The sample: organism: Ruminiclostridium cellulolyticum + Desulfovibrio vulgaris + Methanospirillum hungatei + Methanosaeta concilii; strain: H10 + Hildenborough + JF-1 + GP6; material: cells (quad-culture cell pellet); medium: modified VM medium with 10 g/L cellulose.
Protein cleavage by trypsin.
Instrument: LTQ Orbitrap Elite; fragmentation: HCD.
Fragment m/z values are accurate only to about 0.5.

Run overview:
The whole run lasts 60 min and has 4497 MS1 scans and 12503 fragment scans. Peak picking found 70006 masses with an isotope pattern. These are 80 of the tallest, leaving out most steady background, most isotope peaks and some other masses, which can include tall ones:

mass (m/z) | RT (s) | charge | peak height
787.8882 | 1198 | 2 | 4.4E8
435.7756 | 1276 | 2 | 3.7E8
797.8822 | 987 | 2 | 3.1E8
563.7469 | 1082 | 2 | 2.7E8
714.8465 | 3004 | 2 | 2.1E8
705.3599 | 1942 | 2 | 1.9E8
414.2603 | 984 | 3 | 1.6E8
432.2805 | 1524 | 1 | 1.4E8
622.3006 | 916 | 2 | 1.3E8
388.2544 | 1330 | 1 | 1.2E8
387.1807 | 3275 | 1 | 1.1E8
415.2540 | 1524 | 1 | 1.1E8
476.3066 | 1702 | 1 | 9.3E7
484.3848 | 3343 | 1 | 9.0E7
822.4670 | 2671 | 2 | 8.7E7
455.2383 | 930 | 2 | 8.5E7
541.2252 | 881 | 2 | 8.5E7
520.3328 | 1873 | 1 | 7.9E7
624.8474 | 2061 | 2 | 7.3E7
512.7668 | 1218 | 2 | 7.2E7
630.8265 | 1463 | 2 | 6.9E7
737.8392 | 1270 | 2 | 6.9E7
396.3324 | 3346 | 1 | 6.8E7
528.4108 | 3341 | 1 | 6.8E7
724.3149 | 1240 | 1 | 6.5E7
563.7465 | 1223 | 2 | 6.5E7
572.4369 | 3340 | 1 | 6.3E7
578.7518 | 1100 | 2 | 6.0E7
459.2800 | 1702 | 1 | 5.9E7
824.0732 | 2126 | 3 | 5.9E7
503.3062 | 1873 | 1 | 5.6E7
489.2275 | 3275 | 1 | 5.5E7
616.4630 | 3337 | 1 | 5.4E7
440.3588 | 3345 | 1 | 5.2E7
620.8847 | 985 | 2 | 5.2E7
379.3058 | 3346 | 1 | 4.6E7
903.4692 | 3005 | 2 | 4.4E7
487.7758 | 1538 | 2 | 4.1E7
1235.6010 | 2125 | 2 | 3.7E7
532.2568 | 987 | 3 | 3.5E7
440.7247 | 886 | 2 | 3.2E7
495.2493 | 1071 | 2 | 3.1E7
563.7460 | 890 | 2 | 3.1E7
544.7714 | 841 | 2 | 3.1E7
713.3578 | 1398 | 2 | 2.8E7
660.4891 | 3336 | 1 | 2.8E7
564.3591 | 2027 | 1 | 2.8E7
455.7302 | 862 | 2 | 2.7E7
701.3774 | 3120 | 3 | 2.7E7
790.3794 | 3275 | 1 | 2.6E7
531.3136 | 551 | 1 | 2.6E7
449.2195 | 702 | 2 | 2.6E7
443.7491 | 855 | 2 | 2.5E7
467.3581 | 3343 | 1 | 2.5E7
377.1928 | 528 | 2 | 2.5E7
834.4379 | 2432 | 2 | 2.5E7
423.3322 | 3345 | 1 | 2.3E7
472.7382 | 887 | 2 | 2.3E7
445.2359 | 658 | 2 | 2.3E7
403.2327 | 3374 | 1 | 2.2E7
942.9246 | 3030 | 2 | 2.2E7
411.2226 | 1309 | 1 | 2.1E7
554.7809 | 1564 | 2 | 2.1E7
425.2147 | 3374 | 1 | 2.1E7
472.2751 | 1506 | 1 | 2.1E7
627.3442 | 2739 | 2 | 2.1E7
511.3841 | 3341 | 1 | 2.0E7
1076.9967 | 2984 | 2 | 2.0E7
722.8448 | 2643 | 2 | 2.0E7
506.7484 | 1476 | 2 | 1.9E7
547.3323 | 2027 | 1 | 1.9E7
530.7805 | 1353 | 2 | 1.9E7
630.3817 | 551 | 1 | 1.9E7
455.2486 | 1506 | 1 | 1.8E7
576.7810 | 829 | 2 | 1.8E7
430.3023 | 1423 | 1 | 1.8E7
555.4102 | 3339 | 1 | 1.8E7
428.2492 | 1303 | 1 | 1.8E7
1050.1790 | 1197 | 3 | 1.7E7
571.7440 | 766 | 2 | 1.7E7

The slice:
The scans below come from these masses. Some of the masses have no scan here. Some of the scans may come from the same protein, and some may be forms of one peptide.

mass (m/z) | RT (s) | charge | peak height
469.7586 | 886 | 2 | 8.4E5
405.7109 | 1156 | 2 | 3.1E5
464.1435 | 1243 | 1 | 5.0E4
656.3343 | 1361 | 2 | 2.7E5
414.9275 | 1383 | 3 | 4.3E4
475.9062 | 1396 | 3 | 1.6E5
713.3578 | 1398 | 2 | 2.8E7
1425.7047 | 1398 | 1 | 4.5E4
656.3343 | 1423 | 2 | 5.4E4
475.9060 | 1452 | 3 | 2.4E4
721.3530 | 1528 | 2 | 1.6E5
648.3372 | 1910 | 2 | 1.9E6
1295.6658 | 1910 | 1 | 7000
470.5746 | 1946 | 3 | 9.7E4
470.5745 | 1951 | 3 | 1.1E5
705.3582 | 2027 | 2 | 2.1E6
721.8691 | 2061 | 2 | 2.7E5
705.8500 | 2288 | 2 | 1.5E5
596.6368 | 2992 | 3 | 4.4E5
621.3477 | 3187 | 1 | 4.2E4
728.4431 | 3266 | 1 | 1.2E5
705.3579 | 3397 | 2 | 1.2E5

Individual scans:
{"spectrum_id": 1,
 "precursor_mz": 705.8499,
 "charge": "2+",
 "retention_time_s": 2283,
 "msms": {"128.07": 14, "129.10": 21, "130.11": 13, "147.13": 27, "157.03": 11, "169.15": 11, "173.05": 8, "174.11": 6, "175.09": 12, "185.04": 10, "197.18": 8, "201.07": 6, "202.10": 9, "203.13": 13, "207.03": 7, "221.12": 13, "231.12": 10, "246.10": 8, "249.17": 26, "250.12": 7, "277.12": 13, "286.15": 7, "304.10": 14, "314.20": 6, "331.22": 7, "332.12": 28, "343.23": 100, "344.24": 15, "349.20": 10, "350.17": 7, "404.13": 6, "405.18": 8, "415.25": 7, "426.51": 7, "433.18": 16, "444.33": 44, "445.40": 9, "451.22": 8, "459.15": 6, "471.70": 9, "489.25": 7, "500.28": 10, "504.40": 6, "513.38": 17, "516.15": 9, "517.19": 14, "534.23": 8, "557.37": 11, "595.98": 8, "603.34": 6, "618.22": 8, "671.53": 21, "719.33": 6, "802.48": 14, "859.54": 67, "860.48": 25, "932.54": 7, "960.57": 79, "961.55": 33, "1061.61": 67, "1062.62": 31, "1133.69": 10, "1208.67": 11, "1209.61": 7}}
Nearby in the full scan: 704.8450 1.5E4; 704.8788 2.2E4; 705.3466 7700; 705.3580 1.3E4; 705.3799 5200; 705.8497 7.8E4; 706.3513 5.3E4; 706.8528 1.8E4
Identified fragments:
| m/z | ion |
|---|---|
| 147.13 | y1 +K |
| 246.10 | y2 +V |
| 343.23 | y3 +P |
| 444.33 | y4 +T |
| 557.37 | y5 +I |
| 671.53 | y6 +N |
| 802.48 | y7 +M |
| 859.54 | y8 +G |
| 960.57 | y9 +T |
| 1061.61 | y10 +T |
| 1208.67 | y11 +F |
| 203.13 | b2 +N[Deamidated]S |
| 350.17 | b3 +F |
| 451.22 | b4 +T |
| 129.10 | y1-H2O |
| 595.98 | y11-H2O²⁺ |
| 185.04 | b2-H2O |
| 332.12 | b3-H2O |
| 433.18 | b4-H2O |
| 534.23 | b5-H2O |
| 175.09 | a2 |
| 445.40 | y4 isotope |
| 860.48 | y8 isotope |
| 961.55 | y9 isotope |
| 1062.62 | y10 isotope |
| 1209.61 | y11 isotope |
Best match: N[Deamidated]SFTTGMNITPVK, probability 95%
From: Extracellular solute-binding protein family 1 (Ccel_2112, B8I424)

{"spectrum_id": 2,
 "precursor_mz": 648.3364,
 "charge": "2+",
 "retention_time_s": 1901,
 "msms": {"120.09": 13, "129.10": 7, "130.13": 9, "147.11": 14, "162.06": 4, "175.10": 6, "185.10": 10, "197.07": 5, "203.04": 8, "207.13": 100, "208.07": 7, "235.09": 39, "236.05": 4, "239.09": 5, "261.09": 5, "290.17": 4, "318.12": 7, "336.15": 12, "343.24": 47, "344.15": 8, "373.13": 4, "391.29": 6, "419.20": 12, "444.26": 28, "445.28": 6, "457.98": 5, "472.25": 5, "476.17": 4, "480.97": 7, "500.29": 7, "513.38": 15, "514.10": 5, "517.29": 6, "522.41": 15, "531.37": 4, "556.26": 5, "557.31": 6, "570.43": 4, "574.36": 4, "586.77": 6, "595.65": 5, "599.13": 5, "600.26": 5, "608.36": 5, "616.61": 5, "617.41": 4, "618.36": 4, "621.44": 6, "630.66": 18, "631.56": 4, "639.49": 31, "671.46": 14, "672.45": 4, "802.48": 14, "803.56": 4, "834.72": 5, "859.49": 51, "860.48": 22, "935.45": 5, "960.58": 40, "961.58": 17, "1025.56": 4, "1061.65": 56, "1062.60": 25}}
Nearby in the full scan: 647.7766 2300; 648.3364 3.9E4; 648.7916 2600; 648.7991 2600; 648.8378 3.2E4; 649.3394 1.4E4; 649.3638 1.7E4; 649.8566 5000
Relative to scan 1, the neutral mass is about 115.03 Da lighter. Recurring here: that scan's y3, y4, y5, y6, y7, y8, y9 and y10. Moved by the same mass: scan 1's b3 to 235.09 (b2 here), b4 to 336.15 (b3 here).
Identified fragments:
| m/z | ion |
|---|---|
| 147.11 | y1 +K |
| 343.24 | y3 +PV |
| 444.26 | y4 +T |
| 557.31 | y5 +I |
| 671.46 | y6 +N |
| 802.48 | y7 +M |
| 859.49 | y8 +G |
| 960.58 | y9 +T |
| 1061.65 | y10 +T |
| 531.37 | y10²⁺ |
| 235.09 | b2 +SF |
| 336.15 | b3 +T |
| 129.10 | y1-H2O |
| 130.13 | y1-NH3 |
| 522.41 | y10-H2O²⁺ |
| 318.12 | b3-H2O |
| 419.20 | b4-H2O |
| 476.17 | b5-H2O |
| 935.45 | b9-H2O |
| 207.13 | a2 |
| 639.49 | precursor-H2O²⁺ |
| 120.09 | imm. F |
| 445.28 | y4 isotope |
| 672.45 | y6 isotope |
| 803.56 | y7 isotope |
| 860.48 | y8 isotope |
| 961.58 | y9 isotope |
| 1062.60 | y10 isotope |
Best match: SFTTGMNITPVK, probability 99%
From: Extracellular solute-binding protein family 1 (Ccel_2112, B8I424)

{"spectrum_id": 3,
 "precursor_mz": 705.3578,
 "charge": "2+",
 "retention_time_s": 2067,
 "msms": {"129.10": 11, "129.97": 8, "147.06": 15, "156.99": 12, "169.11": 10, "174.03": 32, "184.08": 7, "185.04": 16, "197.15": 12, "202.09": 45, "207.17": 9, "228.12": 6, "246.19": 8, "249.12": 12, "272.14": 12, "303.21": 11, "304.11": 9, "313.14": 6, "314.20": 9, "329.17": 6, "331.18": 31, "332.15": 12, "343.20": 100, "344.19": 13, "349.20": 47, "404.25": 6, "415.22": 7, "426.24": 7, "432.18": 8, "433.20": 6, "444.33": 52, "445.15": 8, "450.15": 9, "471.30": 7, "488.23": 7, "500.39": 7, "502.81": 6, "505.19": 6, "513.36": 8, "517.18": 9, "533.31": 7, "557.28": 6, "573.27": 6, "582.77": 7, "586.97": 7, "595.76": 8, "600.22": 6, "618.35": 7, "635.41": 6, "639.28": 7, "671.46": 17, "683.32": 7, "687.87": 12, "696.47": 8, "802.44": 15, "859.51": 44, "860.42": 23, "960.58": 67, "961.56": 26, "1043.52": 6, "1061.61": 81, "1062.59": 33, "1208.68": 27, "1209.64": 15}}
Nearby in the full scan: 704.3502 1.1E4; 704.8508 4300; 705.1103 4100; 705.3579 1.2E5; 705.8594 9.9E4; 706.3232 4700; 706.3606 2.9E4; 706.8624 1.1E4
Relative to scan 1, the neutral mass is about 0.98 Da lighter. Recurring here: scan 1's y4, y5, y6, y7, y8, y9, y10 and y11.
Identified fragments:
| m/z | ion |
|---|---|
| 147.06 | y1 +K |
| 246.19 | y2 +V |
| 343.20 | y3 +P |
| 444.33 | y4 +T |
| 557.28 | y5 +I |
| 671.46 | y6 +N |
| 802.44 | y7 +M |
| 859.51 | y8 +G |
| 960.58 | y9 +T |
| 1061.61 | y10 +T |
| 1208.68 | y11 +F |
| 202.09 | b2 +NS |
| 349.20 | b3 +F |
| 450.15 | b4 +T |
| 129.10 | y1-H2O |
| 228.12 | y2-H2O |
| 426.24 | y4-H2O |
| 1043.52 | y10-H2O |
| 184.08 | b2-H2O |
| 185.04 | b2-NH3 |
| 331.18 | b3-H2O |
| 432.18 | b4-H2O |
| 533.31 | b5-H2O |
| 174.03 | a2 |
| 696.47 | precursor-H2O²⁺ |
| 445.15 | y4 isotope |
| 860.42 | y8 isotope |
| 961.56 | y9 isotope |
| 1062.59 | y10 isotope |
| 1209.64 | y11 isotope |
Best match: NSFTTGMNITPVK, probability 99%
From: Extracellular solute-binding protein family 1 (Ccel_2112, B8I424)

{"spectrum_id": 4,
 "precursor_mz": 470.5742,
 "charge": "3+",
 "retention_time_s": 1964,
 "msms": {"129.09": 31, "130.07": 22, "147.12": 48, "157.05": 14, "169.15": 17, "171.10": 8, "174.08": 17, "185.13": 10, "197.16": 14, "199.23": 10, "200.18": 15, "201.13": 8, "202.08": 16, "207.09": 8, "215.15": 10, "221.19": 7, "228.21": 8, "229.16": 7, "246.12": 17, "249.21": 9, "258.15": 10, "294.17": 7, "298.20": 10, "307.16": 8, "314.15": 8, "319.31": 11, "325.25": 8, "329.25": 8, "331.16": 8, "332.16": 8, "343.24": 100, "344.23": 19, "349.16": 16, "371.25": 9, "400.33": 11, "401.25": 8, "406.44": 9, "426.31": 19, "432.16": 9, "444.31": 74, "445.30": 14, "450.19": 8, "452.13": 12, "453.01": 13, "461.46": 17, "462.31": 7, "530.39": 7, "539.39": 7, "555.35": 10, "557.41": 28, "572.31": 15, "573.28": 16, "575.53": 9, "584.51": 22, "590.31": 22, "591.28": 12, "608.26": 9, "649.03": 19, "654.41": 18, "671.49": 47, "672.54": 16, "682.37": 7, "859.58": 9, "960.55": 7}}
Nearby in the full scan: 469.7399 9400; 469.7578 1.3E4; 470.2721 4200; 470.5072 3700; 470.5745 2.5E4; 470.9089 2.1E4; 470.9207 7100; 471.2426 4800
Same neutral mass as scan 3, in a different charge state, but 2 min earlier. The peaks in common include scan 3's y1, y2, y3, y4, y5, y6, y8 and y9.
Identified fragments:
| m/z | ion |
|---|---|
| 147.12 | y1 +K |
| 246.12 | y2 +V |
| 343.24 | y3 +P |
| 444.31 | y4 +T |
| 557.41 | y5 +I |
| 671.49 | y6 +N |
| 859.58 | y8 +GM |
| 960.55 | y9 +T |
| 202.08 | b2 +NS |
| 349.16 | b3 +F |
| 450.19 | b4 +T |
| 608.26 | b6 +TG |
| 129.09 | y1-H2O |
| 228.21 | y2-H2O |
| 325.25 | y3-H2O |
| 426.31 | y4-H2O |
| 539.39 | y5-H2O |
| 654.41 | y6-NH3 |
| 331.16 | b3-H2O |
| 432.16 | b4-H2O |
| 590.31 | b6-H2O |
| 174.08 | a2 |
| 445.30 | y4 isotope |
| 672.54 | y6 isotope |
Best match: NSFTTGMNITPVK, probability 99%
From: Extracellular solute-binding protein family 1 (Ccel_2112, B8I424)

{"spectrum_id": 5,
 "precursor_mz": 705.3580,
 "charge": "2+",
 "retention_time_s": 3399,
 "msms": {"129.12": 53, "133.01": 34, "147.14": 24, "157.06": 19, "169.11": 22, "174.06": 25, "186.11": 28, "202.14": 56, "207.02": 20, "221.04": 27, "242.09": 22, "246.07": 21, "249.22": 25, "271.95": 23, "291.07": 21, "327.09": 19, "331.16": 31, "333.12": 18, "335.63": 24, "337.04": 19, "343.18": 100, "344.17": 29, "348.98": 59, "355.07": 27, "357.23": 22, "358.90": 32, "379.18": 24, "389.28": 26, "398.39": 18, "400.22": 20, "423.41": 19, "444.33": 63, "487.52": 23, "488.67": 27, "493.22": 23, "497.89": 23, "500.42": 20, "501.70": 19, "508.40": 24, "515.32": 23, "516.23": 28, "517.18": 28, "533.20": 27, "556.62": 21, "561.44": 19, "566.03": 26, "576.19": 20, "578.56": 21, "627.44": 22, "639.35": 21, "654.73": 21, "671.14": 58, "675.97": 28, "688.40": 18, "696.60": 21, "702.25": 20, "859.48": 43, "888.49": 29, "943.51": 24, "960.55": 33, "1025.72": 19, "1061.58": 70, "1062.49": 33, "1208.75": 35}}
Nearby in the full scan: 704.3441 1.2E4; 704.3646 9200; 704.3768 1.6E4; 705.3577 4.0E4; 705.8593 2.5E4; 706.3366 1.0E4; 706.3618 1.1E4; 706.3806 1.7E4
Same precursor as scan 3, but 22 min later. The peaks in common include scan 3's y1, y2, y3, y4, y8, y9, y10 and y11.
Identified fragments:
| m/z | ion |
|---|---|
| 147.14 | y1 +K |
| 246.07 | y2 +V |
| 343.18 | y3 +P |
| 444.33 | y4 +T |
| 859.48 | y8 |
| 960.55 | y9 +T |
| 1061.58 | y10 +T |
| 1208.75 | y11 +F |
| 202.14 | b2 +NS |
| 348.98 | b3 +F |
| 129.12 | y1-H2O |
| 943.51 | y9-NH3 |
| 331.16 | b3-H2O |
| 533.20 | b5-H2O |
| 174.06 | a2 |
| 696.60 | precursor-H2O²⁺ |
| 1062.49 | y10 isotope |
Best match: NSFTTGMNITPVK, probability 99%
From: Extracellular solute-binding protein family 1 (Ccel_2112, B8I424)

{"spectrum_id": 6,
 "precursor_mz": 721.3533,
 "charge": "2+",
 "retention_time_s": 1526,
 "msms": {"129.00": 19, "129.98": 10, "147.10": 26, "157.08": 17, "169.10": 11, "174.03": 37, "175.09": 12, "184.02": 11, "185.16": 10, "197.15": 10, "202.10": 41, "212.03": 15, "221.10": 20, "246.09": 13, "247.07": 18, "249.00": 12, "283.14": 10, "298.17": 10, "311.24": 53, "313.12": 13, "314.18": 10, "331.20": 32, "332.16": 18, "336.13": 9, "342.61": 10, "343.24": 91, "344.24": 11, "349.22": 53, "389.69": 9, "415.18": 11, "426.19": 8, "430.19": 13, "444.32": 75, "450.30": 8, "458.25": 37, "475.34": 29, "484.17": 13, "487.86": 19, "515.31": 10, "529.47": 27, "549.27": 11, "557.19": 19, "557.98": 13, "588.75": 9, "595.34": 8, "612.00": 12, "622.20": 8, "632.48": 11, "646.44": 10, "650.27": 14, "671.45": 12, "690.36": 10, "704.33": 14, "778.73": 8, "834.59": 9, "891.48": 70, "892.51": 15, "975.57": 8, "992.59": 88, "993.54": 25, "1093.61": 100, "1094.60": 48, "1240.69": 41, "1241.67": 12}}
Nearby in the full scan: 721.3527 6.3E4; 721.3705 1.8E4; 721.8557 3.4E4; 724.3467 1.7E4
Compared with scan 5, the neutral mass is about 31.99 Da heavier. The peaks in common include scan 5's b2, b3, y1, y2, y3 and y4. Moved by the same mass: scan 5's y8 to 891.48, y9 to 992.59, y10 to 1093.61, y11 to 1240.69.
Identified fragments:
| m/z | ion |
|---|---|
| 147.10 | y1 +K |
| 246.09 | y2 +V |
| 343.24 | y3 +P |
| 444.32 | y4 +T |
| 671.45 | y6 +NI |
| 834.59 | y7 +M[Dioxidation] |
| 891.48 | y8 +G |
| 992.59 | y9 +T |
| 1093.61 | y10 +T |
| 1240.69 | y11 +F |
| 202.10 | b2 +NS |
| 349.22 | b3 +F |
| 450.30 | b4 +T |
| 184.02 | b2-H2O |
| 331.20 | b3-H2O |
| 174.03 | a2 |
| 892.51 | y8 isotope |
| 993.54 | y9 isotope |
| 1094.60 | y10 isotope |
| 1241.67 | y11 isotope |
Best match: NSFTTGM[Dioxidation]NITPVK, probability 90%
From: Extracellular solute-binding protein family 1 (Ccel_2112, B8I424)

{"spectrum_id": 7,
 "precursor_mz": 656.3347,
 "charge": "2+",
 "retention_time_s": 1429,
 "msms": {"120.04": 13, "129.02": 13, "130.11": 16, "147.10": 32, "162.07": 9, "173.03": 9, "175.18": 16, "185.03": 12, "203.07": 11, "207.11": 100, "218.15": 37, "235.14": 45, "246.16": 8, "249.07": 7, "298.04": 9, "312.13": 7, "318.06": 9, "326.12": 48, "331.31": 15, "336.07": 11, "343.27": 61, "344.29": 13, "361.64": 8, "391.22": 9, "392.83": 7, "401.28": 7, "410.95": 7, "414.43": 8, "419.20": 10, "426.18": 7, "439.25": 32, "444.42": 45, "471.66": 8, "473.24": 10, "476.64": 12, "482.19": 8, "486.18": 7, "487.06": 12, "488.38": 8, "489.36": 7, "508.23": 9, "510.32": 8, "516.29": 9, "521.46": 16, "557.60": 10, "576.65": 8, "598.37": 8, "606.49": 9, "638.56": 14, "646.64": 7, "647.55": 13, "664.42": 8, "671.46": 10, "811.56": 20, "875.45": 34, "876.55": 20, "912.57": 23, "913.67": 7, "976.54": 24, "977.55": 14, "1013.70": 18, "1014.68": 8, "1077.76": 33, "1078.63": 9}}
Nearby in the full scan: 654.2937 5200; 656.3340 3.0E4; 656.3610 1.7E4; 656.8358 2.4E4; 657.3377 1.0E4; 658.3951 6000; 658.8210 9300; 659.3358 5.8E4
Against scan 2, this peptide measures about 16.00 Da heavier. Recurring here: scan 2's b2, y1, y3, y4 and y6. Moved by the same mass: scan 2's y8 to 875.45, y9 to 976.54, y10 to 1077.76.
Identified fragments:
| m/z | ion |
|---|---|
| 147.10 | y1 +K |
| 246.16 | y2 +V |
| 343.27 | y3 +P |
| 444.42 | y4 +T |
| 671.46 | y6 +NI |
| 875.45 | y8 +GM[Oxidation] |
| 976.54 | y9 +T |
| 1077.76 | y10 +T |
| 235.14 | b2 +SF |
| 130.11 | y1-NH3 |
| 419.20 | b4-H2O |
| 207.11 | a2 |
| 647.55 | precursor-H2O²⁺ |
| 120.04 | imm. F |
| 876.55 | y8 isotope |
| 977.55 | y9 isotope |
| 1078.63 | y10 isotope |
Best match: SFTTGM[Oxidation]NITPVK, probability 99%
From: Extracellular solute-binding protein family 1 (Ccel_2112, B8I424)

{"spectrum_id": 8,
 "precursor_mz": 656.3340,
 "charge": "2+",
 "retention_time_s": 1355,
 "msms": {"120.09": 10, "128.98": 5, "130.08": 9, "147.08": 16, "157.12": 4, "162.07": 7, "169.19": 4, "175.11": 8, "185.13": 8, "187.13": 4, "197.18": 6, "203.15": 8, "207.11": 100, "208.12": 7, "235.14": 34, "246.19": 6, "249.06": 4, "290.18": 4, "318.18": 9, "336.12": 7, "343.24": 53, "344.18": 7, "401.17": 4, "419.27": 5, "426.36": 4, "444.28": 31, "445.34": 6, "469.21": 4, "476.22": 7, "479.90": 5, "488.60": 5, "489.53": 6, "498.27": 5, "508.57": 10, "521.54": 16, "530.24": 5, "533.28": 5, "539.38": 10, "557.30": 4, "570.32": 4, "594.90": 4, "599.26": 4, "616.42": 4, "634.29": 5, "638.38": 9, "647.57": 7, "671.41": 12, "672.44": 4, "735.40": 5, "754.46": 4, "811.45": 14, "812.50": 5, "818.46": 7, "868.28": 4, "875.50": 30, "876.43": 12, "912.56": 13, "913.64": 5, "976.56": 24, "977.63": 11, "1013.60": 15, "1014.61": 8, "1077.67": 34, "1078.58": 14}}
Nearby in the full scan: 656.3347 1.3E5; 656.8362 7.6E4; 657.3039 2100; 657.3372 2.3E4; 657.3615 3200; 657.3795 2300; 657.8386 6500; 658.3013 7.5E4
The same precursor as scan 7. Shared peaks include that scan's y1, y2, y3, y4, y6, y8, y9 and y10.
Identified fragments:
| m/z | ion |
|---|---|
| 147.08 | y1 +K |
| 246.19 | y2 +V |
| 343.24 | y3 +P |
| 444.28 | y4 +T |
| 557.30 | y5 +I |
| 671.41 | y6 +N |
| 818.46 | y7 +M[Oxidation] |
| 875.50 | y8 +G |
| 976.56 | y9 +T |
| 1077.67 | y10 +T |
| 235.14 | b2 +SF |
| 336.12 | b3 +T |
| 868.28 | b8 |
| 130.08 | y1-NH3 |
| 426.36 | y4-H2O |
| 318.18 | b3-H2O |
| 419.27 | b4-H2O |
| 476.22 | b5-H2O |
| 207.11 | a2 |
| 539.38 | y5-H2O or y10²⁺ |
| 120.09 | imm. F |
| 445.34 | y4 isotope |
| 672.44 | y6 isotope |
| 876.43 | y8 isotope |
| 977.63 | y9 isotope |
| 1078.58 | y10 isotope |
Best match: SFTTGM[Oxidation]NITPVK, probability 99%
From: Extracellular solute-binding protein family 1 (Ccel_2112, B8I424)

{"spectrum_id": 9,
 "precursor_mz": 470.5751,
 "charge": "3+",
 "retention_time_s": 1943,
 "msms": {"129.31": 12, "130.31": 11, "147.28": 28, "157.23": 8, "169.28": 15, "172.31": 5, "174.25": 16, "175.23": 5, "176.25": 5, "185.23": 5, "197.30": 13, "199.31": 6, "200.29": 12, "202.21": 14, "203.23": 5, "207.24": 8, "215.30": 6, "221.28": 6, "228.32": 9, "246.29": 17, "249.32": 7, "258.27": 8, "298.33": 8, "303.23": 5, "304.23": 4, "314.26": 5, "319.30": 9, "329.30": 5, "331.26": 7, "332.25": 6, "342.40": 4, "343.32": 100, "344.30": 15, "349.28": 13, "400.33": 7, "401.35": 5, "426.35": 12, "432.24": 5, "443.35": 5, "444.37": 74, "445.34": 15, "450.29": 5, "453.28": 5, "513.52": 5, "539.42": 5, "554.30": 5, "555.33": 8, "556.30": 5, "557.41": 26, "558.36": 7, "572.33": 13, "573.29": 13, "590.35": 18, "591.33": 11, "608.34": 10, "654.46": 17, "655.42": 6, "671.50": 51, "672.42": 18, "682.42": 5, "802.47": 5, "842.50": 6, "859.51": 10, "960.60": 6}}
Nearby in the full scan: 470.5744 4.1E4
Same neutral mass as scan 5, in a different charge state, but 24 min earlier. The peaks in common include that scan's b2, b3, y1, y2, y3, y4, y8 and y9.
Identified fragments:
| m/z | ion |
|---|---|
| 147.28 | y1 +K |
| 246.29 | y2 +V |
| 343.32 | y3 +P |
| 172.31 | y3²⁺ |
| 444.37 | y4 +T |
| 557.41 | y5 +I |
| 671.50 | y6 +N |
| 802.47 | y7 +M |
| 859.51 | y8 +G |
| 960.60 | y9 +T |
| 202.21 | b2 +NS |
| 349.28 | b3 +F |
| 450.29 | b4 +T |
| 608.34 | b6 +TG |
| 228.32 | y2-H2O |
| 426.35 | y4-H2O |
| 539.42 | y5-H2O |
| 654.46 | y6-NH3 |
| 842.50 | y8-NH3 |
| 185.23 | b2-NH3 |
| 331.26 | b3-H2O |
| 432.24 | b4-H2O |
| 590.35 | b6-H2O |
| 174.25 | a2 |
| 445.34 | y4 isotope |
| 558.36 | y5 isotope |
| 655.42 | y6-NH3 isotope |
| 672.42 | y6 isotope |
Best match: NSFTTGMNITPVK, probability 99%
From: Extracellular solute-binding protein family 1 (Ccel_2112, B8I424)

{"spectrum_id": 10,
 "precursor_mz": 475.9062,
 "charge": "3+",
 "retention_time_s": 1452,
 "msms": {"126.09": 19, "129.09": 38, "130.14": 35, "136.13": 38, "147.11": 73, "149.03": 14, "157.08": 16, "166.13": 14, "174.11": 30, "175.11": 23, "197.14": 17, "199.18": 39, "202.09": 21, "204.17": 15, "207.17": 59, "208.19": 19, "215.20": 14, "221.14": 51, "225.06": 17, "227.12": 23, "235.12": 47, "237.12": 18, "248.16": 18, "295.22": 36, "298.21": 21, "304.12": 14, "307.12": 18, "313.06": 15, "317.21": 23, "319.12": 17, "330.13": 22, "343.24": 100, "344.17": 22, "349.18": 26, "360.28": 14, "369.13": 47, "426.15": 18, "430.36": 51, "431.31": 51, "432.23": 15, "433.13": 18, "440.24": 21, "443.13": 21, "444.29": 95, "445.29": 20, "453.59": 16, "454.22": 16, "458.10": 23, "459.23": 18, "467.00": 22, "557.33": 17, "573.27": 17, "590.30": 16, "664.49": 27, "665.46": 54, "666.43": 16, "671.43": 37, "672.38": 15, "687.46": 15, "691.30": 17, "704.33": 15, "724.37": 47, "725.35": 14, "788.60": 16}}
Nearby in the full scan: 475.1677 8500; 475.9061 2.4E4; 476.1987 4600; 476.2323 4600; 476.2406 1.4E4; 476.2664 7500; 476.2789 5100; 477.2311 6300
Compared with scan 9, the neutral mass is about 15.99 Da heavier. Shared peaks include that scan's b2, b3, y1, y3, y4, y5 and y6.
Identified fragments:
| m/z | ion |
|---|---|
| 147.11 | y1 +K |
| 343.24 | y3 +PV |
| 444.29 | y4 +T |
| 557.33 | y5 +I |
| 671.43 | y6 +N |
| 202.09 | b2 +NS |
| 349.18 | b3 +F |
| 129.09 | y1-H2O |
| 590.30 | b6-H2O |
| 369.13 | b7-H2O²⁺ |
| 174.11 | a2 |
| 445.29 | y4 isotope |
| 672.38 | y6 isotope |
Best match: NSFTTGM[Oxidation]NITPVK, probability 99%
From: Extracellular solute-binding protein family 1 (Ccel_2112, B8I424)

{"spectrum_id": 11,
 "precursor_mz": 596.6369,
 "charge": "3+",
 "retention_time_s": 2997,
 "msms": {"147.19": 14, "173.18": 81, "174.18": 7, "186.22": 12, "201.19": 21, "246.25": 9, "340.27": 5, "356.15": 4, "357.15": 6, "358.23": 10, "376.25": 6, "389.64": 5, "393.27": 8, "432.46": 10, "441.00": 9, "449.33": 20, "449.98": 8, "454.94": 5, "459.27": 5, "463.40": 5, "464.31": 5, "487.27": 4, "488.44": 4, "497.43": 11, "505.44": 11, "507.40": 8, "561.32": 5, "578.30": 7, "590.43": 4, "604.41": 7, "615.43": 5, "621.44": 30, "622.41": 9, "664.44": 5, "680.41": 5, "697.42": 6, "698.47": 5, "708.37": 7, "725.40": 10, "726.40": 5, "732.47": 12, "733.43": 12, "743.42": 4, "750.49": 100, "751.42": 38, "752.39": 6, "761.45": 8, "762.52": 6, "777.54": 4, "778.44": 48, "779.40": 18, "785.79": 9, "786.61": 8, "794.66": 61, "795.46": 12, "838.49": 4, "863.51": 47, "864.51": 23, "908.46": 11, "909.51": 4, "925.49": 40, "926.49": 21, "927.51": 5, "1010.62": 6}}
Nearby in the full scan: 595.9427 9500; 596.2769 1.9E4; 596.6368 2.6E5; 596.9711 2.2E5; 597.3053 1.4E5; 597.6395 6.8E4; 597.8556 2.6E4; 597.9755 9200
Identified fragments:
| m/z | ion |
|---|---|
| 147.19 | y1 +K |
| 246.25 | y2 +V |
| 393.27 | y3 +F |
| 507.40 | y4 +N |
| 621.44 | y5 +N |
| 750.49 | y6 +E |
| 863.51 | y7 +L |
| 432.46 | y7²⁺ |
| 1010.62 | y8 +F |
| 794.66 | y13²⁺ |
| 201.19 | b2 +SL |
| 664.44 | b6 |
| 778.44 | b7 +N |
| 925.49 | b8 +F |
| 463.40 | b8²⁺ |
| 604.41 | y5-NH3 |
| 732.47 | y6-H2O |
| 761.45 | b7-NH3 |
| 908.46 | b8-NH3 |
| 173.18 | a2 |
| 622.41 | y5 isotope |
| 751.42 | y6 isotope |
| 779.40 | b7 isotope |
| 864.51 | y7 isotope |
| 909.51 | b8-NH3 isotope |
| 926.49 | b8 isotope |
Best match: SLGKYDNFLENNFVK, probability 99%
From: Extracellular solute-binding protein family 1 (Ccel_2112, B8I424)

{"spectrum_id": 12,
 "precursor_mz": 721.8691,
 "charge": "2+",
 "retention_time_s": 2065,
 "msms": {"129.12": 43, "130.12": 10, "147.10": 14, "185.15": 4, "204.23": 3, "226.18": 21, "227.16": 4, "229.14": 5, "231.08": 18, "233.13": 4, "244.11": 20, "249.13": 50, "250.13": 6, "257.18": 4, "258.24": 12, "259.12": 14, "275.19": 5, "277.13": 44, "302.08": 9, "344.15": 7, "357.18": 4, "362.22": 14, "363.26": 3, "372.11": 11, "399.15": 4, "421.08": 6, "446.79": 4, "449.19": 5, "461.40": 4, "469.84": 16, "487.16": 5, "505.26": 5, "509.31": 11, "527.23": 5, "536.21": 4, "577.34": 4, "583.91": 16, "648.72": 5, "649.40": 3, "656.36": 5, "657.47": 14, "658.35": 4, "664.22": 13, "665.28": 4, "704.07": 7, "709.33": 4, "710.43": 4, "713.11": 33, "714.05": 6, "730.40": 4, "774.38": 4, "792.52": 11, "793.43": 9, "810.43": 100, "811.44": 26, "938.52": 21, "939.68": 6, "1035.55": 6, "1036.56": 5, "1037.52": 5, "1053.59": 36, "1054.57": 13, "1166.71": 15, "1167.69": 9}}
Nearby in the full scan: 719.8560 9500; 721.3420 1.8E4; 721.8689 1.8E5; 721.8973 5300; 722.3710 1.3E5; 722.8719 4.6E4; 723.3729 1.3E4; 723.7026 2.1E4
Identified fragments:
| m/z | ion |
|---|---|
| 147.10 | y1 +K |
| 275.19 | y2 +Q |
| 509.31 | y4 +FS |
| 656.36 | y5 +F |
| 810.43 | y7 +PG |
| 938.52 | y8 +K |
| 469.84 | y8²⁺ |
| 1053.59 | y9 +D |
| 527.23 | y9²⁺ |
| 1166.71 | y10 +I |
| 583.91 | y10²⁺ |
| 657.47 | y11²⁺ +F |
| 277.13 | b2 +EF |
| 505.26 | b4 +ID |
| 730.40 | b6 +KP |
| 129.12 | y1-H2O |
| 257.18 | y2-H2O |
| 258.24 | y2-NH3 |
| 344.15 | y3-H2O |
| 792.52 | y7-H2O |
| 1035.55 | y9-H2O |
| 259.12 | b2-H2O |
| 372.11 | b3-H2O |
| 487.16 | b4-H2O |
| 249.13 | a2 |
| 362.22 | y3 or a3 |
| 713.11 | precursor-H2O²⁺ |
| 811.44 | y7 isotope |
| 939.68 | y8 isotope |
| 1054.57 | y9 isotope |
| 1167.69 | y10 isotope |
Best match: EFIDKPGFFSQK, probability 99%
From: Extracellular solute-binding protein family 1 (Ccel_2112, B8I424)

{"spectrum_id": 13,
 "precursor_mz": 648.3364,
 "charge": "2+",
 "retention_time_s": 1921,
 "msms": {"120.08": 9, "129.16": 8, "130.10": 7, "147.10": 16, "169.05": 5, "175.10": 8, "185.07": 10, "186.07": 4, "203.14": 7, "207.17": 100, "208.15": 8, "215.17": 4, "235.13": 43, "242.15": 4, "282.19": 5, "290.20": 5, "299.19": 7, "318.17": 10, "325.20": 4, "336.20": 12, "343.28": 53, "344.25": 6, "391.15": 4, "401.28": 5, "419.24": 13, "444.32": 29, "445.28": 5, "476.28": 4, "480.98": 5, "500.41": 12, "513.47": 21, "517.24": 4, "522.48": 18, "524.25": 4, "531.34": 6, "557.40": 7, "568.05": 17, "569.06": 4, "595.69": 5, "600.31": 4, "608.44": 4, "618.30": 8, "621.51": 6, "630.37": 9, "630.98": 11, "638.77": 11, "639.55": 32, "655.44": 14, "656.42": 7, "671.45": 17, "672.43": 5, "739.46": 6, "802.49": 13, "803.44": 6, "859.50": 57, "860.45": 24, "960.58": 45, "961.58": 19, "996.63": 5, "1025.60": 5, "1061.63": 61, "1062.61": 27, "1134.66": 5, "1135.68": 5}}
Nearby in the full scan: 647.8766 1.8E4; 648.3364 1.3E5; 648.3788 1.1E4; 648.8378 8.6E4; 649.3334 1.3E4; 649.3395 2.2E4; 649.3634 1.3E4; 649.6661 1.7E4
Same precursor as scan 2 and at about the same time. Recurring here: that scan's y4, y5, y6, y7, y8, y9, y10 and y10²⁺.
Identified fragments:
| m/z | ion |
|---|---|
| 147.10 | y1 +K |
| 343.28 | y3 +PV |
| 444.32 | y4 +T |
| 557.40 | y5 +I |
| 671.45 | y6 +N |
| 802.49 | y7 +M |
| 859.50 | y8 +G |
| 960.58 | y9 +T |
| 480.98 | y9²⁺ |
| 1061.63 | y10 +T |
| 531.34 | y10²⁺ |
| 235.13 | b2 +SF |
| 336.20 | b3 +T |
| 739.46 | b7 |
| 129.16 | y1-H2O |
| 325.20 | y3-H2O |
| 522.48 | y10-H2O²⁺ |
| 318.17 | b3-H2O |
| 419.24 | b4-H2O |
| 476.28 | b5-H2O |
| 207.17 | a2 |
| 639.55 | precursor-H2O²⁺ |
| 120.08 | imm. F |
| 445.28 | y4 isotope |
| 672.43 | y6 isotope |
| 803.44 | y7 isotope |
| 860.45 | y8 isotope |
| 961.58 | y9 isotope |
| 1062.61 | y10 isotope |
Best match: SFTTGMNITPVK, probability 99%
From: Extracellular solute-binding protein family 1 (Ccel_2112, B8I424)

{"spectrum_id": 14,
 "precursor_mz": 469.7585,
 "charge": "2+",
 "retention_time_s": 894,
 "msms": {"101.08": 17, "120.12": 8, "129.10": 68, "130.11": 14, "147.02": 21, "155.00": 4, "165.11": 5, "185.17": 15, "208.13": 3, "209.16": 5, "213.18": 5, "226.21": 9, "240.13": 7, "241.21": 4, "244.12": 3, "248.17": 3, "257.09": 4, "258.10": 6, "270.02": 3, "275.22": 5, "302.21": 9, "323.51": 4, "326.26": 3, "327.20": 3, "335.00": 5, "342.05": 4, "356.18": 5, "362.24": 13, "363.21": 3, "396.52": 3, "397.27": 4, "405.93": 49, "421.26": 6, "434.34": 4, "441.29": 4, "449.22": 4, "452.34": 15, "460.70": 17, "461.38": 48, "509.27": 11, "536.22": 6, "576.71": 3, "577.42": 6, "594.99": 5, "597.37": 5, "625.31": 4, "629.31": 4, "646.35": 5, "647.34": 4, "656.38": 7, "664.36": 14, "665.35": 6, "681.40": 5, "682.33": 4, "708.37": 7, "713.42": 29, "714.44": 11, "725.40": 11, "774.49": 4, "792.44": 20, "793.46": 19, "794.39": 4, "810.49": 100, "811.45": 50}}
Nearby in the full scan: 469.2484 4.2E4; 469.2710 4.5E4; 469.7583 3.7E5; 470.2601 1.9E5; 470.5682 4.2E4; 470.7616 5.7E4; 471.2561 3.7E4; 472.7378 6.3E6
Against scan 12, the neutral mass is about 504.22 Da lighter. The peaks in common include that scan's y1, y2, y4, y5 and y7. Moved by the same mass: scan 12's b6 to 226.21 (b2 here).
Identified fragments:
| m/z | ion |
|---|---|
| 147.02 | y1 +K |
| 275.22 | y2 +Q |
| 362.24 | y3 +S |
| 509.27 | y4 +F |
| 656.38 | y5 +F |
| 713.42 | y6 +G |
| 810.49 | y7 +P |
| 405.93 | y7²⁺ |
| 226.21 | b2 +KP |
| 577.42 | b5 +GFF |
| 664.36 | b6 +S |
| 792.44 | b7 +Q |
| 129.10 | y1-H2O |
| 208.13 | b2-H2O |
| 209.16 | b2-NH3 |
| 646.35 | b6-H2O |
| 774.49 | b7-H2O |
| 101.08 | a1 |
| 460.70 | precursor-H2O²⁺ |
| 120.12 | imm. F |
| 363.21 | y3 isotope |
| 665.35 | b6 isotope |
| 714.44 | y6 isotope |
| 811.45 | y7 isotope |
Best match: KPGFFSQK, probability 99%
From: Extracellular solute-binding protein family 1 (Ccel_2112, B8I424)

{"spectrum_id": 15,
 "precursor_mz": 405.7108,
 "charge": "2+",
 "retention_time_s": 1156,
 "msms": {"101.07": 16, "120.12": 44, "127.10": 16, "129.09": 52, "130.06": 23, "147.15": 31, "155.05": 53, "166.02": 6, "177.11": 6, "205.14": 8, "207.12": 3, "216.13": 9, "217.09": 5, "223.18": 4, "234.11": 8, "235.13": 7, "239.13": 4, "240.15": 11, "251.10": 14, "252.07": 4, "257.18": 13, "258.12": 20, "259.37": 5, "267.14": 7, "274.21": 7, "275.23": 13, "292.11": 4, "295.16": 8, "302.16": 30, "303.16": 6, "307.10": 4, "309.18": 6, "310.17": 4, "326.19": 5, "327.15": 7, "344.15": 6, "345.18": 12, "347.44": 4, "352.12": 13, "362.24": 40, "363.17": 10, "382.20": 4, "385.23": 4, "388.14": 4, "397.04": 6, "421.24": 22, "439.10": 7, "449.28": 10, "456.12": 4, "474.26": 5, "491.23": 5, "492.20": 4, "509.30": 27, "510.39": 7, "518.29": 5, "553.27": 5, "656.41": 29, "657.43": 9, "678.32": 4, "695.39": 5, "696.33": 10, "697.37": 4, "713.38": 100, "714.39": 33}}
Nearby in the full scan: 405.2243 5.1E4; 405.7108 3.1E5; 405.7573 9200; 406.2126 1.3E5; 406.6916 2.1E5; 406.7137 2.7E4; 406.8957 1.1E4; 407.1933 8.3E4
Compared with scan 14, this peptide measures about 128.10 Da lighter. Shared peaks include that scan's y1, y2, y3, y4, y5 and y6. Moved by the same mass: scan 14's b5 to 449.28 (b4 here).
Identified fragments:
| m/z | ion |
|---|---|
| 147.15 | y1 +K |
| 275.23 | y2 +Q |
| 362.24 | y3 +S |
| 509.30 | y4 +F |
| 656.41 | y5 +F |
| 713.38 | y6 +G |
| 155.05 | b2 +PG |
| 302.16 | b3 +F |
| 449.28 | b4 +F |
| 129.09 | y1-H2O |
| 257.18 | y2-H2O |
| 258.12 | y2-NH3 |
| 345.18 | y3-NH3 |
| 491.23 | y4-H2O |
| 695.39 | y6-H2O |
| 696.33 | y6-NH3 |
| 518.29 | b5-H2O |
| 127.10 | a2 |
| 274.21 | a3 |
| 421.24 | a4 |
| 120.12 | imm. F |
| 363.17 | y3 isotope |
| 510.39 | y4 isotope |
| 657.43 | y5 isotope |
| 697.37 | y6-NH3 isotope |
| 714.39 | y6 isotope |
Best match: PGFFSQK, probability 99%
From: Extracellular solute-binding protein family 1 (Ccel_2112, B8I424)

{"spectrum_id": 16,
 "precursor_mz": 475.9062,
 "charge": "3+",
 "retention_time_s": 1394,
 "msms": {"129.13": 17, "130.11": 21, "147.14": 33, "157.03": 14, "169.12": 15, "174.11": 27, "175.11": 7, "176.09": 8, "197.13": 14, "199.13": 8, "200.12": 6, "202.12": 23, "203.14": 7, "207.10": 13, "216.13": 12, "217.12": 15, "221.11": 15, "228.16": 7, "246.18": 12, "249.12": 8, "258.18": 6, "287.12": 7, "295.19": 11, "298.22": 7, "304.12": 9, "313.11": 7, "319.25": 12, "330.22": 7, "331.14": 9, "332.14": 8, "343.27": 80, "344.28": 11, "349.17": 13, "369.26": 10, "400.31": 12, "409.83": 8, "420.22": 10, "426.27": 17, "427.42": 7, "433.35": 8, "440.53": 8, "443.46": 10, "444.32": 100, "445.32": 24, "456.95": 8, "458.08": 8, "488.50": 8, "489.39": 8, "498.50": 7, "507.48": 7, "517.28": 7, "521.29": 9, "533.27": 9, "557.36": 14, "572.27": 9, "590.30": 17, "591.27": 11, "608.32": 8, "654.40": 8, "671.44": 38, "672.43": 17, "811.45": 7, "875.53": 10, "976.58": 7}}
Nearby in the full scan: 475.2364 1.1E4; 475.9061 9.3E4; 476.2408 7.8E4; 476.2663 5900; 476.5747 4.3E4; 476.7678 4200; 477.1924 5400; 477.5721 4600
The same precursor as scan 10. Shared peaks include that scan's b2, b3, y1, y3, y4, y5 and y6.
Identified fragments:
| m/z | ion |
|---|---|
| 147.14 | y1 +K |
| 246.18 | y2 +V |
| 343.27 | y3 +P |
| 444.32 | y4 +T |
| 557.36 | y5 +I |
| 671.44 | y6 +N |
| 409.83 | y7²⁺ +M[Oxidation] |
| 875.53 | y8 +G |
| 976.58 | y9 +T |
| 202.12 | b2 +NS |
| 349.17 | b3 +F |
| 608.32 | b6 +TTG |
| 129.13 | y1-H2O |
| 130.11 | y1-NH3 |
| 228.16 | y2-H2O |
| 654.40 | y6-NH3 |
| 331.14 | b3-H2O |
| 590.30 | b6-H2O |
| 369.26 | b7-H2O²⁺ |
| 174.11 | a2 |
| 426.27 | y4-H2O or b8-H2O²⁺ |
| 533.27 | b5-H2O or b10-H2O²⁺ |
| 445.32 | y4 isotope |
| 672.43 | y6 isotope |
Best match: NSFTTGM[Oxidation]NITPVK, probability 99%
From: Extracellular solute-binding protein family 1 (Ccel_2112, B8I424)

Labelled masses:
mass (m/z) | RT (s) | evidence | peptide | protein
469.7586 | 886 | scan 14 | KPGFFSQK | Extracellular solute-binding protein family 1 (B8I424)
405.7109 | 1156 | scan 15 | PGFFSQK | Extracellular solute-binding protein family 1 (B8I424)
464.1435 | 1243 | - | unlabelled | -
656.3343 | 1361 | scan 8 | SFTTGM[Oxidation]NITPVK | Extracellular solute-binding protein family 1 (B8I424)
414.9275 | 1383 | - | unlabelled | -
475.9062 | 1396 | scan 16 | NSFTTGM[Oxidation]NITPVK | Extracellular solute-binding protein family 1 (B8I424)
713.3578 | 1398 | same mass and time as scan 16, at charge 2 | NSFTTGM[Oxidation]NITPVK | Extracellular solute-binding protein family 1 (B8I424)
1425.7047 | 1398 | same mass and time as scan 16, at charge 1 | NSFTTGM[Oxidation]NITPVK | Extracellular solute-binding protein family 1 (B8I424)
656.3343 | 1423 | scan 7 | SFTTGM[Oxidation]NITPVK | Extracellular solute-binding protein family 1 (B8I424)
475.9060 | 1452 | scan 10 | NSFTTGM[Oxidation]NITPVK | Extracellular solute-binding protein family 1 (B8I424)
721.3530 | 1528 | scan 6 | NSFTTGM[Dioxidation]NITPVK | Extracellular solute-binding protein family 1 (B8I424)
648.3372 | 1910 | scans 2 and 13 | SFTTGMNITPVK | Extracellular solute-binding protein family 1 (B8I424)
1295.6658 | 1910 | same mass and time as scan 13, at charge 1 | SFTTGMNITPVK | Extracellular solute-binding protein family 1 (B8I424)
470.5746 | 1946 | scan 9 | NSFTTGMNITPVK | Extracellular solute-binding protein family 1 (B8I424)
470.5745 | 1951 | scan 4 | NSFTTGMNITPVK | Extracellular solute-binding protein family 1 (B8I424)
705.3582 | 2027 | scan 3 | NSFTTGMNITPVK | Extracellular solute-binding protein family 1 (B8I424)
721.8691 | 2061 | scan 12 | EFIDKPGFFSQK | Extracellular solute-binding protein family 1 (B8I424)
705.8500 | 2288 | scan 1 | N[Deamidated]SFTTGMNITPVK | Extracellular solute-binding protein family 1 (B8I424)
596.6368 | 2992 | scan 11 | SLGKYDNFLENNFVK | Extracellular solute-binding protein family 1 (B8I424)
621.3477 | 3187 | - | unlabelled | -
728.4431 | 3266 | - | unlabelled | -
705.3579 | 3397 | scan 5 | NSFTTGMNITPVK | Extracellular solute-binding protein family 1 (B8I424)

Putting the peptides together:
- Scans 1, 2, 3, 4, 5, 6, 7, 8, 9, 10, 11, 12, 13, 14, 15 and 16: 6 peptides of Extracellular solute-binding protein family 1 (Ccel_2112, B8I424). These scans cover residues 357-381 and 405-419 of its 449 residues.